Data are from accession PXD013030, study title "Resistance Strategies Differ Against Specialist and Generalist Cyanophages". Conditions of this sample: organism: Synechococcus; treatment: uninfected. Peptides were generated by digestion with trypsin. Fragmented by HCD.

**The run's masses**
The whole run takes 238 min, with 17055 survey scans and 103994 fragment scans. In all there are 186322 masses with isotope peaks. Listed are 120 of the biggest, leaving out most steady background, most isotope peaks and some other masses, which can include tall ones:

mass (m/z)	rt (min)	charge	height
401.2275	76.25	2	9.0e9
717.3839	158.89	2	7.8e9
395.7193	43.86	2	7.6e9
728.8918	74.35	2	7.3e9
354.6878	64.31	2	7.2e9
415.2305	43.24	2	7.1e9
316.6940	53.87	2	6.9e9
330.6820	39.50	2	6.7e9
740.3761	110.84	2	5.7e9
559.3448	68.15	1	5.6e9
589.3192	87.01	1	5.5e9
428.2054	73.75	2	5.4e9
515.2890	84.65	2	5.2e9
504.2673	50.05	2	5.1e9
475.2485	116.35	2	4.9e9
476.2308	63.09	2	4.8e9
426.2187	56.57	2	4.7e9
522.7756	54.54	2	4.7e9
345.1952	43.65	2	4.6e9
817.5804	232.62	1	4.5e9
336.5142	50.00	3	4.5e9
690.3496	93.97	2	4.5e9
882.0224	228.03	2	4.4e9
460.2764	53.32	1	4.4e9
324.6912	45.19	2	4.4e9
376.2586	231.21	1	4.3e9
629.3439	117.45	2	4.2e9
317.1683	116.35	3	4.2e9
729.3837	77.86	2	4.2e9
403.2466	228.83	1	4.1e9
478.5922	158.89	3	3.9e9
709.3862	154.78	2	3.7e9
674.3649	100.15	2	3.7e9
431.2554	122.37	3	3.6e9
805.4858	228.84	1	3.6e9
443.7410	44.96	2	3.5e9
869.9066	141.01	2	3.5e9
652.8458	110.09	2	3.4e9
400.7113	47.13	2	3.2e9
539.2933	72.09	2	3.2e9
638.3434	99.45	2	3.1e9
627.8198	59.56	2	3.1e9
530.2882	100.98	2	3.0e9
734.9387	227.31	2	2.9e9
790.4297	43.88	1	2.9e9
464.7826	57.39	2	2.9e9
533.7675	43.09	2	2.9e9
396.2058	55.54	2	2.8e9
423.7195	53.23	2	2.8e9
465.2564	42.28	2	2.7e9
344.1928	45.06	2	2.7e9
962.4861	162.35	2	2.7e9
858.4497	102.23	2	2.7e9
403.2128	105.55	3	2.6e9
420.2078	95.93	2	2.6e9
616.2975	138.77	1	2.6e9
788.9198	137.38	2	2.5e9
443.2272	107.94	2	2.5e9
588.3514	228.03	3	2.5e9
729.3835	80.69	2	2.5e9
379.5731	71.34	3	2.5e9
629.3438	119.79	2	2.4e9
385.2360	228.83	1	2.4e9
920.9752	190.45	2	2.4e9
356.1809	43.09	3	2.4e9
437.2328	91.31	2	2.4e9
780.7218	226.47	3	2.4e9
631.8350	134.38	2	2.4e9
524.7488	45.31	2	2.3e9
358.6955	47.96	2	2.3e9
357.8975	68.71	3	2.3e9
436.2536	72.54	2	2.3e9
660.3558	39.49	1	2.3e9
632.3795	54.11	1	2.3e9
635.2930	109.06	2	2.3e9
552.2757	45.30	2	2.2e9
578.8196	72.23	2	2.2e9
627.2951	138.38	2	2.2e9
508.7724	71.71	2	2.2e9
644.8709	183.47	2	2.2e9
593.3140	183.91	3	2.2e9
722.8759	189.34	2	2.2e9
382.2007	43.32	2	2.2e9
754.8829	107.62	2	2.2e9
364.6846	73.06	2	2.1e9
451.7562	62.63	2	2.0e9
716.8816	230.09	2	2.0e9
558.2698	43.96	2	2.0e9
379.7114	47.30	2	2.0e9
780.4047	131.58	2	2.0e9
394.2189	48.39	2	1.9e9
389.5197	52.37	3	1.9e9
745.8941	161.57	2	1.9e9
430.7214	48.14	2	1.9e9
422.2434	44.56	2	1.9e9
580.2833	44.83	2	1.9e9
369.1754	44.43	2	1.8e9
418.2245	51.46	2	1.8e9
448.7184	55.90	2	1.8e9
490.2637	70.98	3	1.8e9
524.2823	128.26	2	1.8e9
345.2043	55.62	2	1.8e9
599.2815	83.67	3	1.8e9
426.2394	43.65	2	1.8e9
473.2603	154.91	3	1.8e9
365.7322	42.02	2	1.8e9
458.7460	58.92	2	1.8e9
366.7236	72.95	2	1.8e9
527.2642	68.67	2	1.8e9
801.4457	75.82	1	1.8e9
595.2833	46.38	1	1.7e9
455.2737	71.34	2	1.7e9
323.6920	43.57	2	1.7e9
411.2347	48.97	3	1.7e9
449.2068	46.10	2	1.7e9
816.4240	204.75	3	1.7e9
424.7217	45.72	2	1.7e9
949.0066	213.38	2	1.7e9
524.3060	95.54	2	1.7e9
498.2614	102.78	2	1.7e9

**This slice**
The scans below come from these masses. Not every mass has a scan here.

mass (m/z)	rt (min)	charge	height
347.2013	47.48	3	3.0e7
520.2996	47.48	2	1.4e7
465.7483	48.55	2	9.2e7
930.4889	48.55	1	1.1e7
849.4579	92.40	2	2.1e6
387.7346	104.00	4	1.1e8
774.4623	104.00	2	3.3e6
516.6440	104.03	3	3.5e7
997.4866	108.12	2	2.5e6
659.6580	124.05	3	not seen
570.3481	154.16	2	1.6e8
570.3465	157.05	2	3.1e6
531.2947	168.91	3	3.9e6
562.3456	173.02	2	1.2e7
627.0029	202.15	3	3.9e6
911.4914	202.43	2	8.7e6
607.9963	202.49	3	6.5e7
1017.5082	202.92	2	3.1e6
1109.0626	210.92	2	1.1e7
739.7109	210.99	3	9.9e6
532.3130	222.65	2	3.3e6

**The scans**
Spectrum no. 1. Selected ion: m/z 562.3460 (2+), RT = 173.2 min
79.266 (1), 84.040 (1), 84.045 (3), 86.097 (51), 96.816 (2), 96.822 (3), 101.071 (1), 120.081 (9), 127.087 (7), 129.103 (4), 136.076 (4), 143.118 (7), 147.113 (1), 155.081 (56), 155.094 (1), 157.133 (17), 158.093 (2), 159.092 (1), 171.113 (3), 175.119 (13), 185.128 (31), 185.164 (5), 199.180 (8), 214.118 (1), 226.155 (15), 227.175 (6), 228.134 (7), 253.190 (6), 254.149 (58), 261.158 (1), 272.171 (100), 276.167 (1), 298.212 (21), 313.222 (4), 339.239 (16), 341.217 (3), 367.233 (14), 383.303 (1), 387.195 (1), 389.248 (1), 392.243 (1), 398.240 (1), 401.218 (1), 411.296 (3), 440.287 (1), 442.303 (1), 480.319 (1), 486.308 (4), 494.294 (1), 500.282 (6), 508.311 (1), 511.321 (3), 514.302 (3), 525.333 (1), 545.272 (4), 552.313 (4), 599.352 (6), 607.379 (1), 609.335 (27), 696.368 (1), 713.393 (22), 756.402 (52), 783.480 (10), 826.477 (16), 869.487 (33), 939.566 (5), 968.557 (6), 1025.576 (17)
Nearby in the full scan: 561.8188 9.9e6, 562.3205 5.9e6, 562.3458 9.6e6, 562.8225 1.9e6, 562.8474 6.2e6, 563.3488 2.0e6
Peak assignments: 147.11 y1 +K, 442.30 y4 +PVV, 783.48 y7 +PML, 392.24 y7++, 171.11 b2 +AV, 228.13 b3 +G, 341.22 b4 +I, 129.10 y1-H2O, 143.12 a2, 313.22 a4, 86.10 Imm-L/I
Proposed sequence: AVGIPMLPVVK [80%]

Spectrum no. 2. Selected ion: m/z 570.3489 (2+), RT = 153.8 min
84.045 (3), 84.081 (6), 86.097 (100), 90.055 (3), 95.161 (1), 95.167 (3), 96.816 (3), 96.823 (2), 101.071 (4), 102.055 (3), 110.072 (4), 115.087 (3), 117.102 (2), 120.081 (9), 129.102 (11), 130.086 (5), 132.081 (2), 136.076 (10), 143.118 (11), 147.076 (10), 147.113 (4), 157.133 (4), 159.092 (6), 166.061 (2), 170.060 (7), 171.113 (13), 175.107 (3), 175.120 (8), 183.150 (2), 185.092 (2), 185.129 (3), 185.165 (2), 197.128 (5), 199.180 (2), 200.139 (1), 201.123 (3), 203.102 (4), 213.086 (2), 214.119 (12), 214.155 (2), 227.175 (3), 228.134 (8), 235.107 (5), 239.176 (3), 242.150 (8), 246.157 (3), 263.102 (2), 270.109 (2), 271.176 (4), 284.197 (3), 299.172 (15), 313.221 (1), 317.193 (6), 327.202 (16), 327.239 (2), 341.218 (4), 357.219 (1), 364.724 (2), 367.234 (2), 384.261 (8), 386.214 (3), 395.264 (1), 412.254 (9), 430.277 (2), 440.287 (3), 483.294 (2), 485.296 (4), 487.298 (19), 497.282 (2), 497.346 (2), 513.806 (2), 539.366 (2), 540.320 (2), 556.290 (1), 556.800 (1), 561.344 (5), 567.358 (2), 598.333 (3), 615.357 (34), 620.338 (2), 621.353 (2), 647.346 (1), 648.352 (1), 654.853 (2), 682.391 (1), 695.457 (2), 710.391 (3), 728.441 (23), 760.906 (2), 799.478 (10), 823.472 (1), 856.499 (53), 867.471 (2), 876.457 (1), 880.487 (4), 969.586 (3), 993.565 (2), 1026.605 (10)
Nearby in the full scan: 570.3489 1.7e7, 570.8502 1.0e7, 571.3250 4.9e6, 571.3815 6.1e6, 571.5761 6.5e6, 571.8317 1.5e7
Peak assignments: 147.11 y1 +K, 799.48 y7, 969.59 y9 +GI, 485.30 y9++, 171.11 b2 +AV, 228.13 b3 +G, 341.22 b4 +I, 129.10 y1-H2O, 130.09 y1-NH3, 327.24 y3-H2O, 143.12 a2, 200.14 a3, 561.34 precursor-H2O++, 367.23 int(VGIP), 84.08 Imm-K-NH3, 86.10 Imm-L/I
Proposed sequence: AVGIPM(+15.99)LPVVK [65%]

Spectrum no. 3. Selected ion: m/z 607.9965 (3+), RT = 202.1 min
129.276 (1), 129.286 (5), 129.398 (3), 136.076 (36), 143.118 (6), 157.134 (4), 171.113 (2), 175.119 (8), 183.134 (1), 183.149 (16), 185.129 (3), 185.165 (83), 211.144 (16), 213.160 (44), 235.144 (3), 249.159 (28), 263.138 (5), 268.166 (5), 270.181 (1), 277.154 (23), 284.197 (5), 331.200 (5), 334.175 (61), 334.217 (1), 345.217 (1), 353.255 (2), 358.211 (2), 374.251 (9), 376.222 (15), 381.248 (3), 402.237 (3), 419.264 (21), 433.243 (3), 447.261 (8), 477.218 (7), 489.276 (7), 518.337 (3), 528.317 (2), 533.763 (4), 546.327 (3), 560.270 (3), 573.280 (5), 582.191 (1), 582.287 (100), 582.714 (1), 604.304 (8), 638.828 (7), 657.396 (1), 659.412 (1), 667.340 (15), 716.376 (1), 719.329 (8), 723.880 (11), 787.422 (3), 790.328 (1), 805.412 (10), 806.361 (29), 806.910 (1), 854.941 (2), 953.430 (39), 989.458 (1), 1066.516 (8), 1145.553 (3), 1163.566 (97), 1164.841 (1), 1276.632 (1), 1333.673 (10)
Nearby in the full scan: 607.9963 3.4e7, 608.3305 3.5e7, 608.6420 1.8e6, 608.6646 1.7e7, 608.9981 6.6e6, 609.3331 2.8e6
Peak assignments: 175.12 y1 +R, 374.25 y3 +AK, 489.28 y4 +D, 604.30 y5 +D, 719.33 y6 +D, 806.36 y7 +S, 953.43 y8 +F, 477.22 y8++, 1066.52 y9 +L, 533.76 y9++, 1163.57 y10 +P, 582.29 y10++, 638.83 y11++ +L, 1333.67 y12 +G, 667.34 y12++, 723.88 y13++ +L, 805.41 y14++ +Y, 854.94 y15++ +V, 213.16 b2 +IV, 376.22 b3 +Y, 546.33 b5 +LG, 659.41 b6 +L, 1145.55 y10-H2O, 573.28 y10-H2O++, 358.21 b3-H2O, 528.32 b5-H2O, 185.17 a2, 143.12 int(LG-CO), 171.11 int(LG), 183.15 int(LP-CO), 211.14 int(LP), 235.14 int(VY-CO), 249.16 int(YL-CO), 263.14 int(VY), 268.17 int(GLP), 277.15 int(YL), 284.20 int(LGL), 334.18 int(YLG), 381.25 int(LGLP), 433.24 int(VYLG), 447.26 int(YLGL), 560.27 int(PLFSD), 136.08 Imm-Y
Proposed sequence: IVYLGLPLFSDDDAKR [99%]

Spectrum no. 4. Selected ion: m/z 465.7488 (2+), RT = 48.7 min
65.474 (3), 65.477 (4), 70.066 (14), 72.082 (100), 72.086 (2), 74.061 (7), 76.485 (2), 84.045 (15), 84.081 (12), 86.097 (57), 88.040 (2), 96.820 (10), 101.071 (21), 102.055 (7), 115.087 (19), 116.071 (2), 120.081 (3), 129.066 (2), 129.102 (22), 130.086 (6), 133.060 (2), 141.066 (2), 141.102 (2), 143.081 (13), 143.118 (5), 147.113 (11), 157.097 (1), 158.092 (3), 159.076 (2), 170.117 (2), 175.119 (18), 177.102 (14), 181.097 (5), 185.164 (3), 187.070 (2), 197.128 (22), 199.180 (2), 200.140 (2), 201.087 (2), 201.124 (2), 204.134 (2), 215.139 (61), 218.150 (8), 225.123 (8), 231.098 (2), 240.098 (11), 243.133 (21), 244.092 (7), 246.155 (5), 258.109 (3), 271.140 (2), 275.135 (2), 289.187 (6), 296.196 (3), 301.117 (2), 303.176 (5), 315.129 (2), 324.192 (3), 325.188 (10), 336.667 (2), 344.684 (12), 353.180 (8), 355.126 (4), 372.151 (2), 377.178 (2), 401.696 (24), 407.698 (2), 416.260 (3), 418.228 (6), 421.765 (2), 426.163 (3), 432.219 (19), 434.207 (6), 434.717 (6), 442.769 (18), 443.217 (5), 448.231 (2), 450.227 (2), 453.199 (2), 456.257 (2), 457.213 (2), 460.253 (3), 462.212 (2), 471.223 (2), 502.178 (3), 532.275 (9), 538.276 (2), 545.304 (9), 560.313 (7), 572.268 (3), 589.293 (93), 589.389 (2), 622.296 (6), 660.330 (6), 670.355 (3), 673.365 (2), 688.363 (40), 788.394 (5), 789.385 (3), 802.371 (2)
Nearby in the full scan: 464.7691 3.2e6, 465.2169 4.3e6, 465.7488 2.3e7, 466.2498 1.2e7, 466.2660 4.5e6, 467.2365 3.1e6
Peak assignments: 147.11 y1 +K, 218.15 y2 +A, 289.19 y3 +A, 418.23 y4 +E, 532.28 y5 +N, 589.29 y6 +G, 688.36 y7 +V, 344.68 y7++, 243.13 b2 +EL, 129.10 y1-H2O, 130.09 y1-NH3, 200.14 y2-H2O, 201.12 y2-NH3, 572.27 y6-NH3, 670.36 y7-H2O, 225.12 b2-H2O, 324.19 b3-H2O, 102.06 a1, 215.14 a2, 115.09 int(AA-CO), 143.08 int(AA), 157.10 int(VG), 201.09 int(EA), 244.09 int(NE), 271.14 int(VGN), 315.13 int(NEA), 372.15 int(GNEA), 72.08 Imm-V, 84.05 Imm-E-H2O, 84.08 Imm-K-NH3, 86.10 Imm-L/I
Proposed sequence: ELVGNEAAK [99%]

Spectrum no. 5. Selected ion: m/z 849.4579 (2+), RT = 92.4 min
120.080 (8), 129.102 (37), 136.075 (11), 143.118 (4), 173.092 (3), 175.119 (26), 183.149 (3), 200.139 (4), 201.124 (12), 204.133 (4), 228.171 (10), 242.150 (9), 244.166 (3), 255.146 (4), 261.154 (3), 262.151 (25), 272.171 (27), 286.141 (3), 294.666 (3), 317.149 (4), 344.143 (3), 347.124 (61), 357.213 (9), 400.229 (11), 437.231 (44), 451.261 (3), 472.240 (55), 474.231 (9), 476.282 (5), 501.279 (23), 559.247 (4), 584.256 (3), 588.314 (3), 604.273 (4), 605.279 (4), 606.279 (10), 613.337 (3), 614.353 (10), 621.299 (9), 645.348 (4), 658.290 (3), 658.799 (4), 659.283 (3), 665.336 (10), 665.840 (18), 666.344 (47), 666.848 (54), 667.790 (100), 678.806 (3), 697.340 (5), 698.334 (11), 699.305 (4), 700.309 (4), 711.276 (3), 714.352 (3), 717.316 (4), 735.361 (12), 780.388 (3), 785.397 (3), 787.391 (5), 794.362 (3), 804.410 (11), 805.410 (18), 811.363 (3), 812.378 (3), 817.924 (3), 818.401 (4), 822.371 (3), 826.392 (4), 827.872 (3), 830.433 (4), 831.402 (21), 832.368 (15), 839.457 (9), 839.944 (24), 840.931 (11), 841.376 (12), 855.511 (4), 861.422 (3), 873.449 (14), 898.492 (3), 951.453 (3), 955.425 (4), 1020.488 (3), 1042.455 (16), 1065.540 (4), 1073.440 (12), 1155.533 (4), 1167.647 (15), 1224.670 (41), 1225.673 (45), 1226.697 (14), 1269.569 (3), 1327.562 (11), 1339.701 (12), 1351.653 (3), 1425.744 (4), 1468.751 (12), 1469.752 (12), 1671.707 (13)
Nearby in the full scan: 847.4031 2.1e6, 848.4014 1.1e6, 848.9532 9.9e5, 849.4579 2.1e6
Peak assignments: 175.12 y1 +R, 272.17 y2 +P, 400.23 y3 +Q, 501.28 y4 +T, 855.51 y7 +QLL, 1167.65 y10 +PSQ, 1224.67 y11 +G, 1339.70 y12 +D, 1468.75 y13 +E, 228.17 b2 +KV, 357.21 b3 +E, 472.24 b4 +D, 255.15 y2-NH3, 951.45 b9-H2O, 839.46 precursor-H2O++, 839.94 precursor-NH3++, 344.14 int(VED), 1225.67 y11 13C, 1469.75 y13 13C
Proposed sequence: KVEDGPSQQLLTQPR at M+2 [99%]

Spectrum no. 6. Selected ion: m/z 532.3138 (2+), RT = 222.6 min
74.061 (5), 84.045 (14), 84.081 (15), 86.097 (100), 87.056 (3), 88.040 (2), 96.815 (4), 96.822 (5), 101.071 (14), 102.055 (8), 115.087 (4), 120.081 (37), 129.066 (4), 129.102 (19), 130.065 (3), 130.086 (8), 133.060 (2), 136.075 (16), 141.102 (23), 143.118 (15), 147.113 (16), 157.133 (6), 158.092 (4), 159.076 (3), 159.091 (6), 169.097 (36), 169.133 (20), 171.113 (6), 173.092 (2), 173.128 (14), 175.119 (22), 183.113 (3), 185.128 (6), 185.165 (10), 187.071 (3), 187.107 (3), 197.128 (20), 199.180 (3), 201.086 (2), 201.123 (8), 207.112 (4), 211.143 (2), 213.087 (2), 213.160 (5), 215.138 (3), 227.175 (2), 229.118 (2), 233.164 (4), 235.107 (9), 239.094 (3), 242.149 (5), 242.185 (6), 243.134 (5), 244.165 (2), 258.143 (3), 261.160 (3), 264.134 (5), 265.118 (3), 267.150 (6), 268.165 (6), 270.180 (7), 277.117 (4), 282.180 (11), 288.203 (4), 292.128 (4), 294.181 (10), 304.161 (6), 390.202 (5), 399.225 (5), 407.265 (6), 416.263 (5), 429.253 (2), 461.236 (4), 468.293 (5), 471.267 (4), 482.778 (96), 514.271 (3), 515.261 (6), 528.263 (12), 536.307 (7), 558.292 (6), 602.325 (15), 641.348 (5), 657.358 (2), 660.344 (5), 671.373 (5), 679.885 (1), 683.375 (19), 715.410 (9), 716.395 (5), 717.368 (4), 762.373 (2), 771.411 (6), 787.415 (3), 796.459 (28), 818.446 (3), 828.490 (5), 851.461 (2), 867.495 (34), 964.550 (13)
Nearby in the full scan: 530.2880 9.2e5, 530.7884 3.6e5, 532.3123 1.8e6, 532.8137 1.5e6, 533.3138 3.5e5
Peak assignments: 147.11 y1 +K, 294.18 y2 +F, 407.27 y3 +L, 536.31 y4 +E, 683.38 y5 +F, 796.46 y6 +L, 867.50 y7 +A, 964.55 y8 +P, 482.78 y8++, 197.13 b2 +VP, 268.17 b3 +A, 657.36 b6 +LFE, 129.10 y1-H2O, 130.09 y1-NH3, 169.13 a2, 141.10 int(PA-CO), 157.13 int(AL-CO), 169.10 int(PA), 185.13 int(AL), 215.14 int(EL-CO), 233.16 int(LF-CO), 243.13 int(EL), 261.16 int(LF), 277.12 int(FE), 282.18 int(PAL), 390.20 int(LFE), 461.24 int(ALFE), 558.29 int(PALFE), 671.37 int(PALFEL), 84.05 Imm-E-H2O, 84.08 Imm-K-NH3, 86.10 Imm-L/I, 102.06 Imm-E, 120.08 Imm-F
Proposed sequence: VPALFELFK [99%]

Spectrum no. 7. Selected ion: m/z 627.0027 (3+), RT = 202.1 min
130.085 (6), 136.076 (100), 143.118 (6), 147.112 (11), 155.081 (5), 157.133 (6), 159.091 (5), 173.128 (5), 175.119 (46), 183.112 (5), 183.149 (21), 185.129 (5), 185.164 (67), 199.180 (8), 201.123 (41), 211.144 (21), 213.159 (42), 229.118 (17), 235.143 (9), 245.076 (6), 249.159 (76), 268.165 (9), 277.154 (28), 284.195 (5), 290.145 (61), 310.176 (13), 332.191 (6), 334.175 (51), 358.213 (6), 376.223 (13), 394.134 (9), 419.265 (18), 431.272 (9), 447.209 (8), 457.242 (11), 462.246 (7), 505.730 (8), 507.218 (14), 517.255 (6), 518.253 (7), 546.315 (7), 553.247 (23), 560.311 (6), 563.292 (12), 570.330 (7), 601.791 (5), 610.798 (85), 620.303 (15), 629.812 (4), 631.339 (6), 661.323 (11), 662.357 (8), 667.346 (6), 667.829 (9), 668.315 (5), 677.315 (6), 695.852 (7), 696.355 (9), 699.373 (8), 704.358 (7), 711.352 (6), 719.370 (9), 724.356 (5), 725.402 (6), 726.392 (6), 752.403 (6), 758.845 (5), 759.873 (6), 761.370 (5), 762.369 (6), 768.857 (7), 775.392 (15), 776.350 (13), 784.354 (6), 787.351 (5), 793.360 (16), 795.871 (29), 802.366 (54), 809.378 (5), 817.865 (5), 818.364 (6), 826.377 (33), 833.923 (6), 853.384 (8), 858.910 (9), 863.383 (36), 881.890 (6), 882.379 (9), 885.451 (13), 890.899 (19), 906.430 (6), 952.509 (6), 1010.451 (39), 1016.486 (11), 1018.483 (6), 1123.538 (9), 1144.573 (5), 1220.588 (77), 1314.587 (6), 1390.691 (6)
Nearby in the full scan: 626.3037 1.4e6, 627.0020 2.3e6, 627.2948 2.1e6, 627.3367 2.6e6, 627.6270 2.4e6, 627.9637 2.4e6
Relative to scan 3, the neutral mass is about 57.02 Da heavier. The peaks in common include that scan's b2, b3 and y1. Moved by the same mass: scan 3's y3 to 431.27, y5 to 661.32, y6 to 776.35, y7 to 863.38, y8 to 1010.45.
Peak assignments: 175.12 y1 +R, 431.27 y3 +AK(+57.02), 661.32 y5 +DD, 776.35 y6 +D, 863.38 y7 +S, 1010.45 y8 +F, 505.73 y8++, 1123.54 y9 +L, 1220.59 y10 +P, 610.80 y10++, 667.35 y11++ +L, 1390.69 y12 +G, 695.85 y12++, 833.92 y14++ +YL, 213.16 b2 +IV, 376.22 b3 +Y, 601.79 y10-H2O++, 358.21 b3-H2O, 185.16 a2, 268.17 int(GLP), 284.20 int(LGL), 334.18 int(YLG), 136.08 Imm-Y, 696.36 y12++ 13C
Proposed sequence: IVYLGLPLFSDDDAK(+57.02)R [70%]

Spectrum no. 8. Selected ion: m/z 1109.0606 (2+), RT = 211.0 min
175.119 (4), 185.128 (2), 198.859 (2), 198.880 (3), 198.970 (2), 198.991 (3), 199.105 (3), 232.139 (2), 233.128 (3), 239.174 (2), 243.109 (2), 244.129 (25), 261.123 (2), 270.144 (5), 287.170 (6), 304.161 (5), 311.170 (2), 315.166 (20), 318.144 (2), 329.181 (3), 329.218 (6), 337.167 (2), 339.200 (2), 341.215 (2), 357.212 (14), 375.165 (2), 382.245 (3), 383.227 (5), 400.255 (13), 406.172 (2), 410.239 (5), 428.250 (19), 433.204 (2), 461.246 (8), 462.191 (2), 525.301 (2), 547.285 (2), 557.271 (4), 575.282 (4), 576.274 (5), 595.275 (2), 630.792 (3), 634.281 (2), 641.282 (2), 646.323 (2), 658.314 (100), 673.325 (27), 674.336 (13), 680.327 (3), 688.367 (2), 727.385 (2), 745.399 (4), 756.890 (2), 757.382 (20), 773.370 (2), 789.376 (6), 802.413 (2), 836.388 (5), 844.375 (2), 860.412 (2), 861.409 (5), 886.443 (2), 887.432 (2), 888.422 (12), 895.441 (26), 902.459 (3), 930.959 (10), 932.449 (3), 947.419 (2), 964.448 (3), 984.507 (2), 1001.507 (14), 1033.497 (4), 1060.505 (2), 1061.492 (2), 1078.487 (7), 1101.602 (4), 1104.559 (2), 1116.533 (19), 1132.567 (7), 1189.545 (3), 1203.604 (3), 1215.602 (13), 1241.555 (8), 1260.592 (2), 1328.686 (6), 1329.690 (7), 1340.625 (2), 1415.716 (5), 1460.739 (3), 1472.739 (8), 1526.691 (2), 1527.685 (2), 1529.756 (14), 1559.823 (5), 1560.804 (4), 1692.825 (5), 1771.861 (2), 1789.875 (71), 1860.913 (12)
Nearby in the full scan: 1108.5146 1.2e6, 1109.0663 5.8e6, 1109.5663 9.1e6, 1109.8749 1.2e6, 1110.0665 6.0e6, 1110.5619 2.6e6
Peak assignments: 175.12 y1 +R, 304.16 y2 +E, 433.20 y3 +E, 658.31 y5 +PQ, 757.38 y6 +V, 888.42 y7 +M, 1001.51 y8 +L, 1116.53 y9 +D, 1215.60 y10 +V, 1328.69 y11 +L, 1415.72 y12 +S, 1472.74 y13 +G, 1529.76 y14 +G, 1692.83 y15 +Y, 1789.88 y16 +P, 895.44 y16++, 1860.91 y17 +A, 930.96 y17++, 244.13 b3 +SGV, 357.21 b4 +I, 428.25 b5 +A, 525.30 b6 +P, 688.37 b7 +Y, 802.41 b9 +GG, 1101.60 b12 +SLV, 1329.69 b14 +DL, 1460.74 b15 +M, 1559.82 b16 +V, 641.28 y5-NH3, 1771.86 y16-H2O, 886.44 y16-H2O++, 339.20 b4-H2O, 410.24 b5-H2O, 984.51 b11-H2O, 329.22 a4, 400.26 a5, 185.13 int(IA), 233.13 int(PY-CO), 261.12 int(PY), 315.17 int(GGSL), 318.14 int(PYG), 341.22 int(GVIA), 375.17 int(PYGG), 575.28 int(PYGGSL)
Proposed sequence: SGVIAPYGGSLVDLMVPQEER [99%]

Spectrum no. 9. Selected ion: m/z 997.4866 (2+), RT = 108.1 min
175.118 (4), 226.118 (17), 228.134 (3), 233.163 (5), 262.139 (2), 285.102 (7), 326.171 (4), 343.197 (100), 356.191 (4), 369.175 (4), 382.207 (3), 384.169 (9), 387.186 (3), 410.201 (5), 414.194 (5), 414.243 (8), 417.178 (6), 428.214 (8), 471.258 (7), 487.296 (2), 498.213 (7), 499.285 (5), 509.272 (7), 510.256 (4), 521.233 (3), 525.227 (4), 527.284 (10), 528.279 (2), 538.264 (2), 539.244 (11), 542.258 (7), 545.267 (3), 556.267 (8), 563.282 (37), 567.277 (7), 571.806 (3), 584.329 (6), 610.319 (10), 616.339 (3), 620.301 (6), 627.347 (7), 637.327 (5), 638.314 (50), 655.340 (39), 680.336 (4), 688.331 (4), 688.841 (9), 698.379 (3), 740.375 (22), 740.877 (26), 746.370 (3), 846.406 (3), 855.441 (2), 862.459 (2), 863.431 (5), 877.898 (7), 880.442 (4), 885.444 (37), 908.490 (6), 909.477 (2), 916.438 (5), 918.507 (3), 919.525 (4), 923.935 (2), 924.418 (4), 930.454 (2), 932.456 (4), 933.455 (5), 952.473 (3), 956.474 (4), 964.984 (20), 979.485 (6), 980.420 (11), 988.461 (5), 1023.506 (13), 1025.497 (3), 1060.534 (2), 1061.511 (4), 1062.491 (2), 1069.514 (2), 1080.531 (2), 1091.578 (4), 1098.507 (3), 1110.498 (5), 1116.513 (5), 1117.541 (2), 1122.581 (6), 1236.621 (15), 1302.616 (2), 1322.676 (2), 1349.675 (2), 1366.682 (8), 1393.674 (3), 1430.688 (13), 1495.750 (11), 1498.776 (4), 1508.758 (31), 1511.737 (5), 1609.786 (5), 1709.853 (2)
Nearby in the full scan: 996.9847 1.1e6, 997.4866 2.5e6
Peak assignments: 262.14 y2 +DK, 563.28 y5 +PGF, 1061.51 y9, 1495.75 y13, 1609.79 y14 +N, 285.10 b2 +M(+15.99)H, 384.17 b3 +V, 498.21 b4 +N, 932.46 b8, 1302.62 b11 +EQL, 1430.69 b12 +Q, 923.94 b16++, 545.27 y5-H2O, 1366.68 b12-CH4SO, 964.98 precursor-CH4SO++, 988.46 precursor-NH3++, 933.46 b8 13C
Proposed sequence: M(+15.99)HVNPSHLEQLQPGFDK at M+1 [30%]

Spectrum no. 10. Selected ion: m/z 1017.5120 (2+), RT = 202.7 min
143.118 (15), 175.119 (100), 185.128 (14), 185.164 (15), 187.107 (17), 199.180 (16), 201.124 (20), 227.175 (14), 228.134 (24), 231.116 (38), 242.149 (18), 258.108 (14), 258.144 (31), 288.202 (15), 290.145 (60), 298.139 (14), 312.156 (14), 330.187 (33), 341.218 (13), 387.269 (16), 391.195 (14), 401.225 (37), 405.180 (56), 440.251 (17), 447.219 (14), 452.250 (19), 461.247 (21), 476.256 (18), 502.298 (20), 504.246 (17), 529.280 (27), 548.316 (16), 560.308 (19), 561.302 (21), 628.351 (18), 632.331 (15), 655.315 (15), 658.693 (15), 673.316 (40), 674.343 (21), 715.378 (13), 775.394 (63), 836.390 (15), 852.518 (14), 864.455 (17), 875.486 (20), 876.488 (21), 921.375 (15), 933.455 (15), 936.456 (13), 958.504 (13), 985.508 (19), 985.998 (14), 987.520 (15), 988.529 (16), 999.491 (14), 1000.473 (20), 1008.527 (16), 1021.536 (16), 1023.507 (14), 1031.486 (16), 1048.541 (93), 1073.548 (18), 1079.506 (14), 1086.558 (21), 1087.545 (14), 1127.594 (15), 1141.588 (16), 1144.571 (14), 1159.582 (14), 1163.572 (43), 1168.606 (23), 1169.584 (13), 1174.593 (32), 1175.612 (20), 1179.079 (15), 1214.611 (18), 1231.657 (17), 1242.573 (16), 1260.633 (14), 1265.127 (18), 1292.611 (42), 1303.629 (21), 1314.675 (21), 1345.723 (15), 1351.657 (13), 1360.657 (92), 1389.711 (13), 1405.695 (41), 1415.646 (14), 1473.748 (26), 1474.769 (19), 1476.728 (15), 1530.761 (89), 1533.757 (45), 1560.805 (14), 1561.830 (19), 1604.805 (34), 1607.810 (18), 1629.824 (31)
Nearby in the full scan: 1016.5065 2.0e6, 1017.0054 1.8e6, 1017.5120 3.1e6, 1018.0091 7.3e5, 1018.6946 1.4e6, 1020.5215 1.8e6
Peak assignments: 175.12 y1 +R, 288.20 y2 +L, 387.27 y3 +V, 502.30 y4 +D, 1073.55 y9, 1174.59 y10 +T, 1303.63 y11 +E, 1360.66 y12 +G, 1473.75 y13 +L, 1530.76 y14 +G, 1629.82 y15 +V, 258.14 b3 +SGL, 405.18 b4 +M(+15.99), 504.25 b5 +V, 674.34 b7 +GL, 440.25 b5-CH4SO, 476.26 a5, 985.51 precursor-CH4SO++, 228.13 int(GLG)
Proposed sequence: SGLM(+15.99)VGLGETDDEVIDVLR [90%]
Likely co-fragmented peptide: VMVVAGALEDPFATAGLSER/2 at m/z 1017.02, with 231.12 b2, 391.20 y3, 628.35 b7, 632.33 y6, 1048.54 y10, 1163.57 y11, 1292.61 y12, 1405.70 y13, 1476.73 y14, 1533.76 y15

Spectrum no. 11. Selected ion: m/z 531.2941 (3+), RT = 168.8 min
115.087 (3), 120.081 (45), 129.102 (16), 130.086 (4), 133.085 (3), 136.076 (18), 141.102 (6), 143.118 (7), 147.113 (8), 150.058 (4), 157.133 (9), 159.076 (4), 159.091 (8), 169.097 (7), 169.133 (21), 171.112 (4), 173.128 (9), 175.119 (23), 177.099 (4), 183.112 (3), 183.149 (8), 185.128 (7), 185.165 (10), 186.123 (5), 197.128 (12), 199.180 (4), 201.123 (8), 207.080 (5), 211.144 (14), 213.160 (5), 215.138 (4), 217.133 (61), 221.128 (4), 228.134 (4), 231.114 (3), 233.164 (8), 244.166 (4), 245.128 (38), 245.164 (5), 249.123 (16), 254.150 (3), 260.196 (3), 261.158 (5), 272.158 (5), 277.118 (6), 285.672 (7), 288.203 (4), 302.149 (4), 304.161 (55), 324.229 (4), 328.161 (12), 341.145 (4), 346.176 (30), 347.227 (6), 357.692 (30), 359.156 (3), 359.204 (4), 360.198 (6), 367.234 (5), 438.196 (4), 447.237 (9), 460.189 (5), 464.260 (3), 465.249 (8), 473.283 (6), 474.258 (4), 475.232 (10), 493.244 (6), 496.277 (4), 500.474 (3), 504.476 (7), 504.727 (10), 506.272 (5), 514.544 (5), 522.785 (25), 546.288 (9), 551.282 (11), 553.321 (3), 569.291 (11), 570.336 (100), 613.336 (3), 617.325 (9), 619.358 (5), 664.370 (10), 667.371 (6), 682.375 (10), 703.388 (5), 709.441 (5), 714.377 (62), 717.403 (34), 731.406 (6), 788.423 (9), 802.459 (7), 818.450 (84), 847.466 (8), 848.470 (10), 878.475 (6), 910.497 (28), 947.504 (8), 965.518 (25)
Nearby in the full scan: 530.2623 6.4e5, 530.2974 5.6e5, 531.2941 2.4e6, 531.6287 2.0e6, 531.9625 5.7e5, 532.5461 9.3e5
Peak assignments: 175.12 y1 +R, 304.16 y2 +E, 546.29 y4 +IE, 617.33 y5 +A, 714.38 y6 +P, 357.69 y6++, 910.50 y8 +PV, 359.16 b4, 569.29 b6 +PL, 682.38 b7 +I, 447.24 y8-NH3++, 341.15 b4-H2O, 438.20 b5-H2O, 551.28 b6-H2O, 664.37 b7-H2O, 159.08 a2, 324.23 int(PLI)
Proposed sequence: EGATPLIPVPAIEER [99%]

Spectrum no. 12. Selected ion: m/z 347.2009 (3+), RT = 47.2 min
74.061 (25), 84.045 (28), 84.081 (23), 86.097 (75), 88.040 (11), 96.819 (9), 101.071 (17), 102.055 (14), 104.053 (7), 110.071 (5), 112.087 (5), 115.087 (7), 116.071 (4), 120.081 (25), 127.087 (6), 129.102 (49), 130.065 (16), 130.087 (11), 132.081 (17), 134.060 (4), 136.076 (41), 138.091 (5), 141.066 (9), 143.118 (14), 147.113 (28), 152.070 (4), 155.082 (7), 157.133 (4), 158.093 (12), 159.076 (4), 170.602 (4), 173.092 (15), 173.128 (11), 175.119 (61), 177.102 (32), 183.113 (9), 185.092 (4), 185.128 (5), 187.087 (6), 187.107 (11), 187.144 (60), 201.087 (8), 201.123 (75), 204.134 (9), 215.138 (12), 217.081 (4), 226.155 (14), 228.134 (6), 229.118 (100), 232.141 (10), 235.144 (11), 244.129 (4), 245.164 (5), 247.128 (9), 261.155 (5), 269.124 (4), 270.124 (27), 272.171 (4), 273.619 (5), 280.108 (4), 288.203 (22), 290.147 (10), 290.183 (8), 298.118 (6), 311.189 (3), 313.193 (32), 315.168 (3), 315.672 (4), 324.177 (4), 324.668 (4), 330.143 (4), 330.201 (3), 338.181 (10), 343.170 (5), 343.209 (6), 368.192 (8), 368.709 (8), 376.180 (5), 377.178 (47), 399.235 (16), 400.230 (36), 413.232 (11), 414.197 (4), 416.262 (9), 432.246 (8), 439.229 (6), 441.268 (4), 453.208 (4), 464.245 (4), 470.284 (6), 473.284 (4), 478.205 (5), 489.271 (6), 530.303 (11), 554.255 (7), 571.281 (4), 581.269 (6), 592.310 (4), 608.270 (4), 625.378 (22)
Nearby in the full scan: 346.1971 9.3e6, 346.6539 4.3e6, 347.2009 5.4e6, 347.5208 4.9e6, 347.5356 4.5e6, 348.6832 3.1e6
Peak assignments: 175.12 y1 +R, 400.23 y3 +PQ, 625.38 y5 +PK, 313.19 y5++, 413.23 y7++ +AE, 215.14 b2 +TL, 158.09 y1-NH3, 368.71 y6-H2O++, 74.06 a1, 187.14 a2, 84.05 Imm-E-H2O, 84.08 Imm-K-NH3, 86.10 Imm-L/I, 101.07 Imm-Q, 102.06 Imm-E, 112.09 Imm-R-NH3
Proposed sequence: TLAEPKPQR [85%]

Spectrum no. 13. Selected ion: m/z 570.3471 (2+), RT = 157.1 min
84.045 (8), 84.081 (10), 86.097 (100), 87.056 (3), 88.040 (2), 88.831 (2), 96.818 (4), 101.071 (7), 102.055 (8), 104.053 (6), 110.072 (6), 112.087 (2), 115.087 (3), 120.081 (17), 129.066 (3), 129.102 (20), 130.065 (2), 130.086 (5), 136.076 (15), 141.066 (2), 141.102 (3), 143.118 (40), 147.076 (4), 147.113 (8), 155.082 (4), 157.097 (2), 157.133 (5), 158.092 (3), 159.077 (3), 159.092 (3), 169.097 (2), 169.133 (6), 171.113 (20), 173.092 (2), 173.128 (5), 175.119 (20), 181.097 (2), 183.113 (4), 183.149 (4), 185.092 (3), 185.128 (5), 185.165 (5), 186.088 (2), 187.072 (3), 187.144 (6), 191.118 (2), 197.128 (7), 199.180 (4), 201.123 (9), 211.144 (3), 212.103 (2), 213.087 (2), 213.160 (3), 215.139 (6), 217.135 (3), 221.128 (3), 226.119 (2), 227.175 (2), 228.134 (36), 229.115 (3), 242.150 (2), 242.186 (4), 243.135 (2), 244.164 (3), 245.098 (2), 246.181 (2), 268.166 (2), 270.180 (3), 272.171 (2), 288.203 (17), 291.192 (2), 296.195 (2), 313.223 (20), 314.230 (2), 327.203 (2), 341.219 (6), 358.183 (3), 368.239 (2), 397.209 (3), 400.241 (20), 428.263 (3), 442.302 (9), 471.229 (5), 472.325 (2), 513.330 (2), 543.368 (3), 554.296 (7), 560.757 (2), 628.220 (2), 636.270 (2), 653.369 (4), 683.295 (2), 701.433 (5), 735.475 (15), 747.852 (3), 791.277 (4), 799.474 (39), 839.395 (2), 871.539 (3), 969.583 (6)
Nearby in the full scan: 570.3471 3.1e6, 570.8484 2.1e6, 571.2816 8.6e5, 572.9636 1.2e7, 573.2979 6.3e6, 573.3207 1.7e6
Peak assignments: 147.11 y1 +K, 246.18 y2 +V, 442.30 y4 +PV, 799.47 y7 +PM(+15.99)L, 400.24 y7++, 969.58 y9 +GI, 171.11 b2 +AV, 228.13 b3 +G, 341.22 b4 +I, 129.10 y1-H2O, 130.09 y1-NH3, 735.48 y7-CH4SO, 368.24 y7-CH4SO++, 143.12 a2, 313.22 a4, 157.10 int(VG), 169.13 int(PV-CO), 183.15 int(IP-CO), 197.13 int(PV), 211.14 int(IP), 245.10 int(PM(+15.99)), 268.17 int(GIP), 270.18 int(VGI), 296.20 int(PVV), 653.37 int(PM(+15.99)LPVV), 84.08 Imm-K-NH3, 86.10 Imm-L/I, 104.05 Imm-M
Proposed sequence: AVGIPM(+15.99)LPVVK [98%]

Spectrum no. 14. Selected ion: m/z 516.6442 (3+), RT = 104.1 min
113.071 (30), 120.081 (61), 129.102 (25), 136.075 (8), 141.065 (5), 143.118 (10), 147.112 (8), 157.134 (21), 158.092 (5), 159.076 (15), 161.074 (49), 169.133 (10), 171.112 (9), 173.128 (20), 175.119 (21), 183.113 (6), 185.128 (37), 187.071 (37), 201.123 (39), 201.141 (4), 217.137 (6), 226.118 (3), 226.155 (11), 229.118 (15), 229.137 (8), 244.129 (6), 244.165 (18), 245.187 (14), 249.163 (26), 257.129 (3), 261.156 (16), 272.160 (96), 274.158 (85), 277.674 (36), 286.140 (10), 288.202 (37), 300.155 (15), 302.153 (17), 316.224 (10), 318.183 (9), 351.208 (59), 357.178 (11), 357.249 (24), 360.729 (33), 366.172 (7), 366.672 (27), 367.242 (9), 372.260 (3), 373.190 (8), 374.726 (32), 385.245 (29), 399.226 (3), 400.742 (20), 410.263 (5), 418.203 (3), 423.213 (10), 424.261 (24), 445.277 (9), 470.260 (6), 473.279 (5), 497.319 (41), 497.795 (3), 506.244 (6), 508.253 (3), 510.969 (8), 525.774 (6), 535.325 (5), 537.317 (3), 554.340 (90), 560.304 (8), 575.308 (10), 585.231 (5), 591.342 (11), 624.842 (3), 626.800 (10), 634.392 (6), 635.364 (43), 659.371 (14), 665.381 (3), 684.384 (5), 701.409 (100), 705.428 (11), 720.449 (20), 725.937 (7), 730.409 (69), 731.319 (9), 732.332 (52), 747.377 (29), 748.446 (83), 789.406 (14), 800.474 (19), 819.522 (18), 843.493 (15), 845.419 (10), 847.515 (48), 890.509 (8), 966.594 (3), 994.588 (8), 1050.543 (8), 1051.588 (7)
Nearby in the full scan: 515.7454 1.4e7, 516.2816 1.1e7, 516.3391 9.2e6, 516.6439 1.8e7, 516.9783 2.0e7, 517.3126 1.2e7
Peak assignments: 175.12 y1 +R, 497.32 y4 +PKP, 249.16 y4++, 554.34 y5 +G, 277.67 y5++, 701.41 y6 +F, 351.21 y6++, 800.47 y7 +V, 400.74 y7++, 591.34 y12++, 725.94 y14++ +LR, 367.24 b3 +PLR, 635.36 b7, 318.18 b7++, 748.45 b8 +I, 374.73 b8++, 847.52 b9 +V, 424.26 b9++, 994.59 b10 +F, 497.80 b10++, 158.09 y1-NH3, 537.32 y5-NH3, 684.38 y6-NH3, 720.45 a8, 819.52 a9, 966.59 a10, 510.97 precursor-NH3+++, 120.08 Imm-F
Proposed sequence: PLRPGGGIVFGPKPR [99%]

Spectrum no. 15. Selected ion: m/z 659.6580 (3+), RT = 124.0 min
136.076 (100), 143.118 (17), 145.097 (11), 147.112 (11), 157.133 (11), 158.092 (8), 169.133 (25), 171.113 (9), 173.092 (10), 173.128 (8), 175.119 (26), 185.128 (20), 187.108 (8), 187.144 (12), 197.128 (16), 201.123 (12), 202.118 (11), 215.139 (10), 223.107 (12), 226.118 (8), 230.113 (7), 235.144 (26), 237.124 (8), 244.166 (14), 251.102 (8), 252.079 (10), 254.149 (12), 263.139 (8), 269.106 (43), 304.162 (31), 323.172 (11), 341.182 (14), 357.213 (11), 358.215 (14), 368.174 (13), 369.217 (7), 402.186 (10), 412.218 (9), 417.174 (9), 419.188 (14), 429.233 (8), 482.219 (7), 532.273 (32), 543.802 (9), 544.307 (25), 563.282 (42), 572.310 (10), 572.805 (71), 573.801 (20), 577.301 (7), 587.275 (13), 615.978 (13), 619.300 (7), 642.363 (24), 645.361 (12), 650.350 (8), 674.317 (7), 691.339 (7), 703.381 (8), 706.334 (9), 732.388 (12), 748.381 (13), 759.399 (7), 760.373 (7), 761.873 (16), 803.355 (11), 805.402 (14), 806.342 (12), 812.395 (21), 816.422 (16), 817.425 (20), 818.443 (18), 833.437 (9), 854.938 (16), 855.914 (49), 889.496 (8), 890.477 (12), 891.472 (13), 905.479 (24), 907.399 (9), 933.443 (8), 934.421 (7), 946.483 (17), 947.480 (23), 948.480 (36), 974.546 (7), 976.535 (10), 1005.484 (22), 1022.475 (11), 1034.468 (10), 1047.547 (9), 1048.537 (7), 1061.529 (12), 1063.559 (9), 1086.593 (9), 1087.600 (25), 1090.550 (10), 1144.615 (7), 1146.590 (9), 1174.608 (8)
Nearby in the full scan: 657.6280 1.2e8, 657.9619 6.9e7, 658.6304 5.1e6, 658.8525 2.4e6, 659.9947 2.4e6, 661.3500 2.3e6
Peak assignments: 147.11 y1 +K, 563.28 y5, 691.34 y6 +Q, 1061.53 y9 +EQL, 1174.61 y10 +L, 748.38 y13++ +PSH, 805.40 y14++ +N, 854.94 y15++ +V, 615.98 y16+++ +H, 269.11 b2 +MH, 368.17 b3 +V, 482.22 b4 +N, 803.36 b7 +PSH, 402.19 b7++, 587.28 b10++ +LEQ, 674.32 y6-NH3
Proposed sequence: MHVNPSHLEQLQPGFDK [90%]

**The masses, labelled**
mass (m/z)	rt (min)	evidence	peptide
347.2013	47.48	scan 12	TLAEPKPQR
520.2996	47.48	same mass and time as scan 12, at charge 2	TLAEPKPQR
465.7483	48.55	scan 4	ELVGNEAAK
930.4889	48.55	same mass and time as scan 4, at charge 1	ELVGNEAAK
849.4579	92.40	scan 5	KVEDGPSQQLLTQPR at M+2
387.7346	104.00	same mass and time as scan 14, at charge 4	PLRPGGGIVFGPKPR
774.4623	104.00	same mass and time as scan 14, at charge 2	PLRPGGGIVFGPKPR
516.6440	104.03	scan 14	PLRPGGGIVFGPKPR
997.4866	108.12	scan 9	M(+15.99)HVNPSHLEQLQPGFDK at M+1 (only a guess)
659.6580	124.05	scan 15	MHVNPSHLEQLQPGFDK
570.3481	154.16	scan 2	AVGIPM(+15.99)LPVVK (uncertain)
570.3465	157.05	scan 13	AVGIPM(+15.99)LPVVK
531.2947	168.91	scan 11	EGATPLIPVPAIEER
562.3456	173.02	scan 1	AVGIPMLPVVK (uncertain)
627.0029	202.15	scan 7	IVYLGLPLFSDDDAK(+57.02)R (uncertain)
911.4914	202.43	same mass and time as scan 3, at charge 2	IVYLGLPLFSDDDAKR
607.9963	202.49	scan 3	IVYLGLPLFSDDDAKR
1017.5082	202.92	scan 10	SGLM(+15.99)VGLGETDDEVIDVLR
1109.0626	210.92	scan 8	SGVIAPYGGSLVDLMVPQEER
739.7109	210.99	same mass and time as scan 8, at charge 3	SGVIAPYGGSLVDLMVPQEER
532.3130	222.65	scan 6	VPALFELFK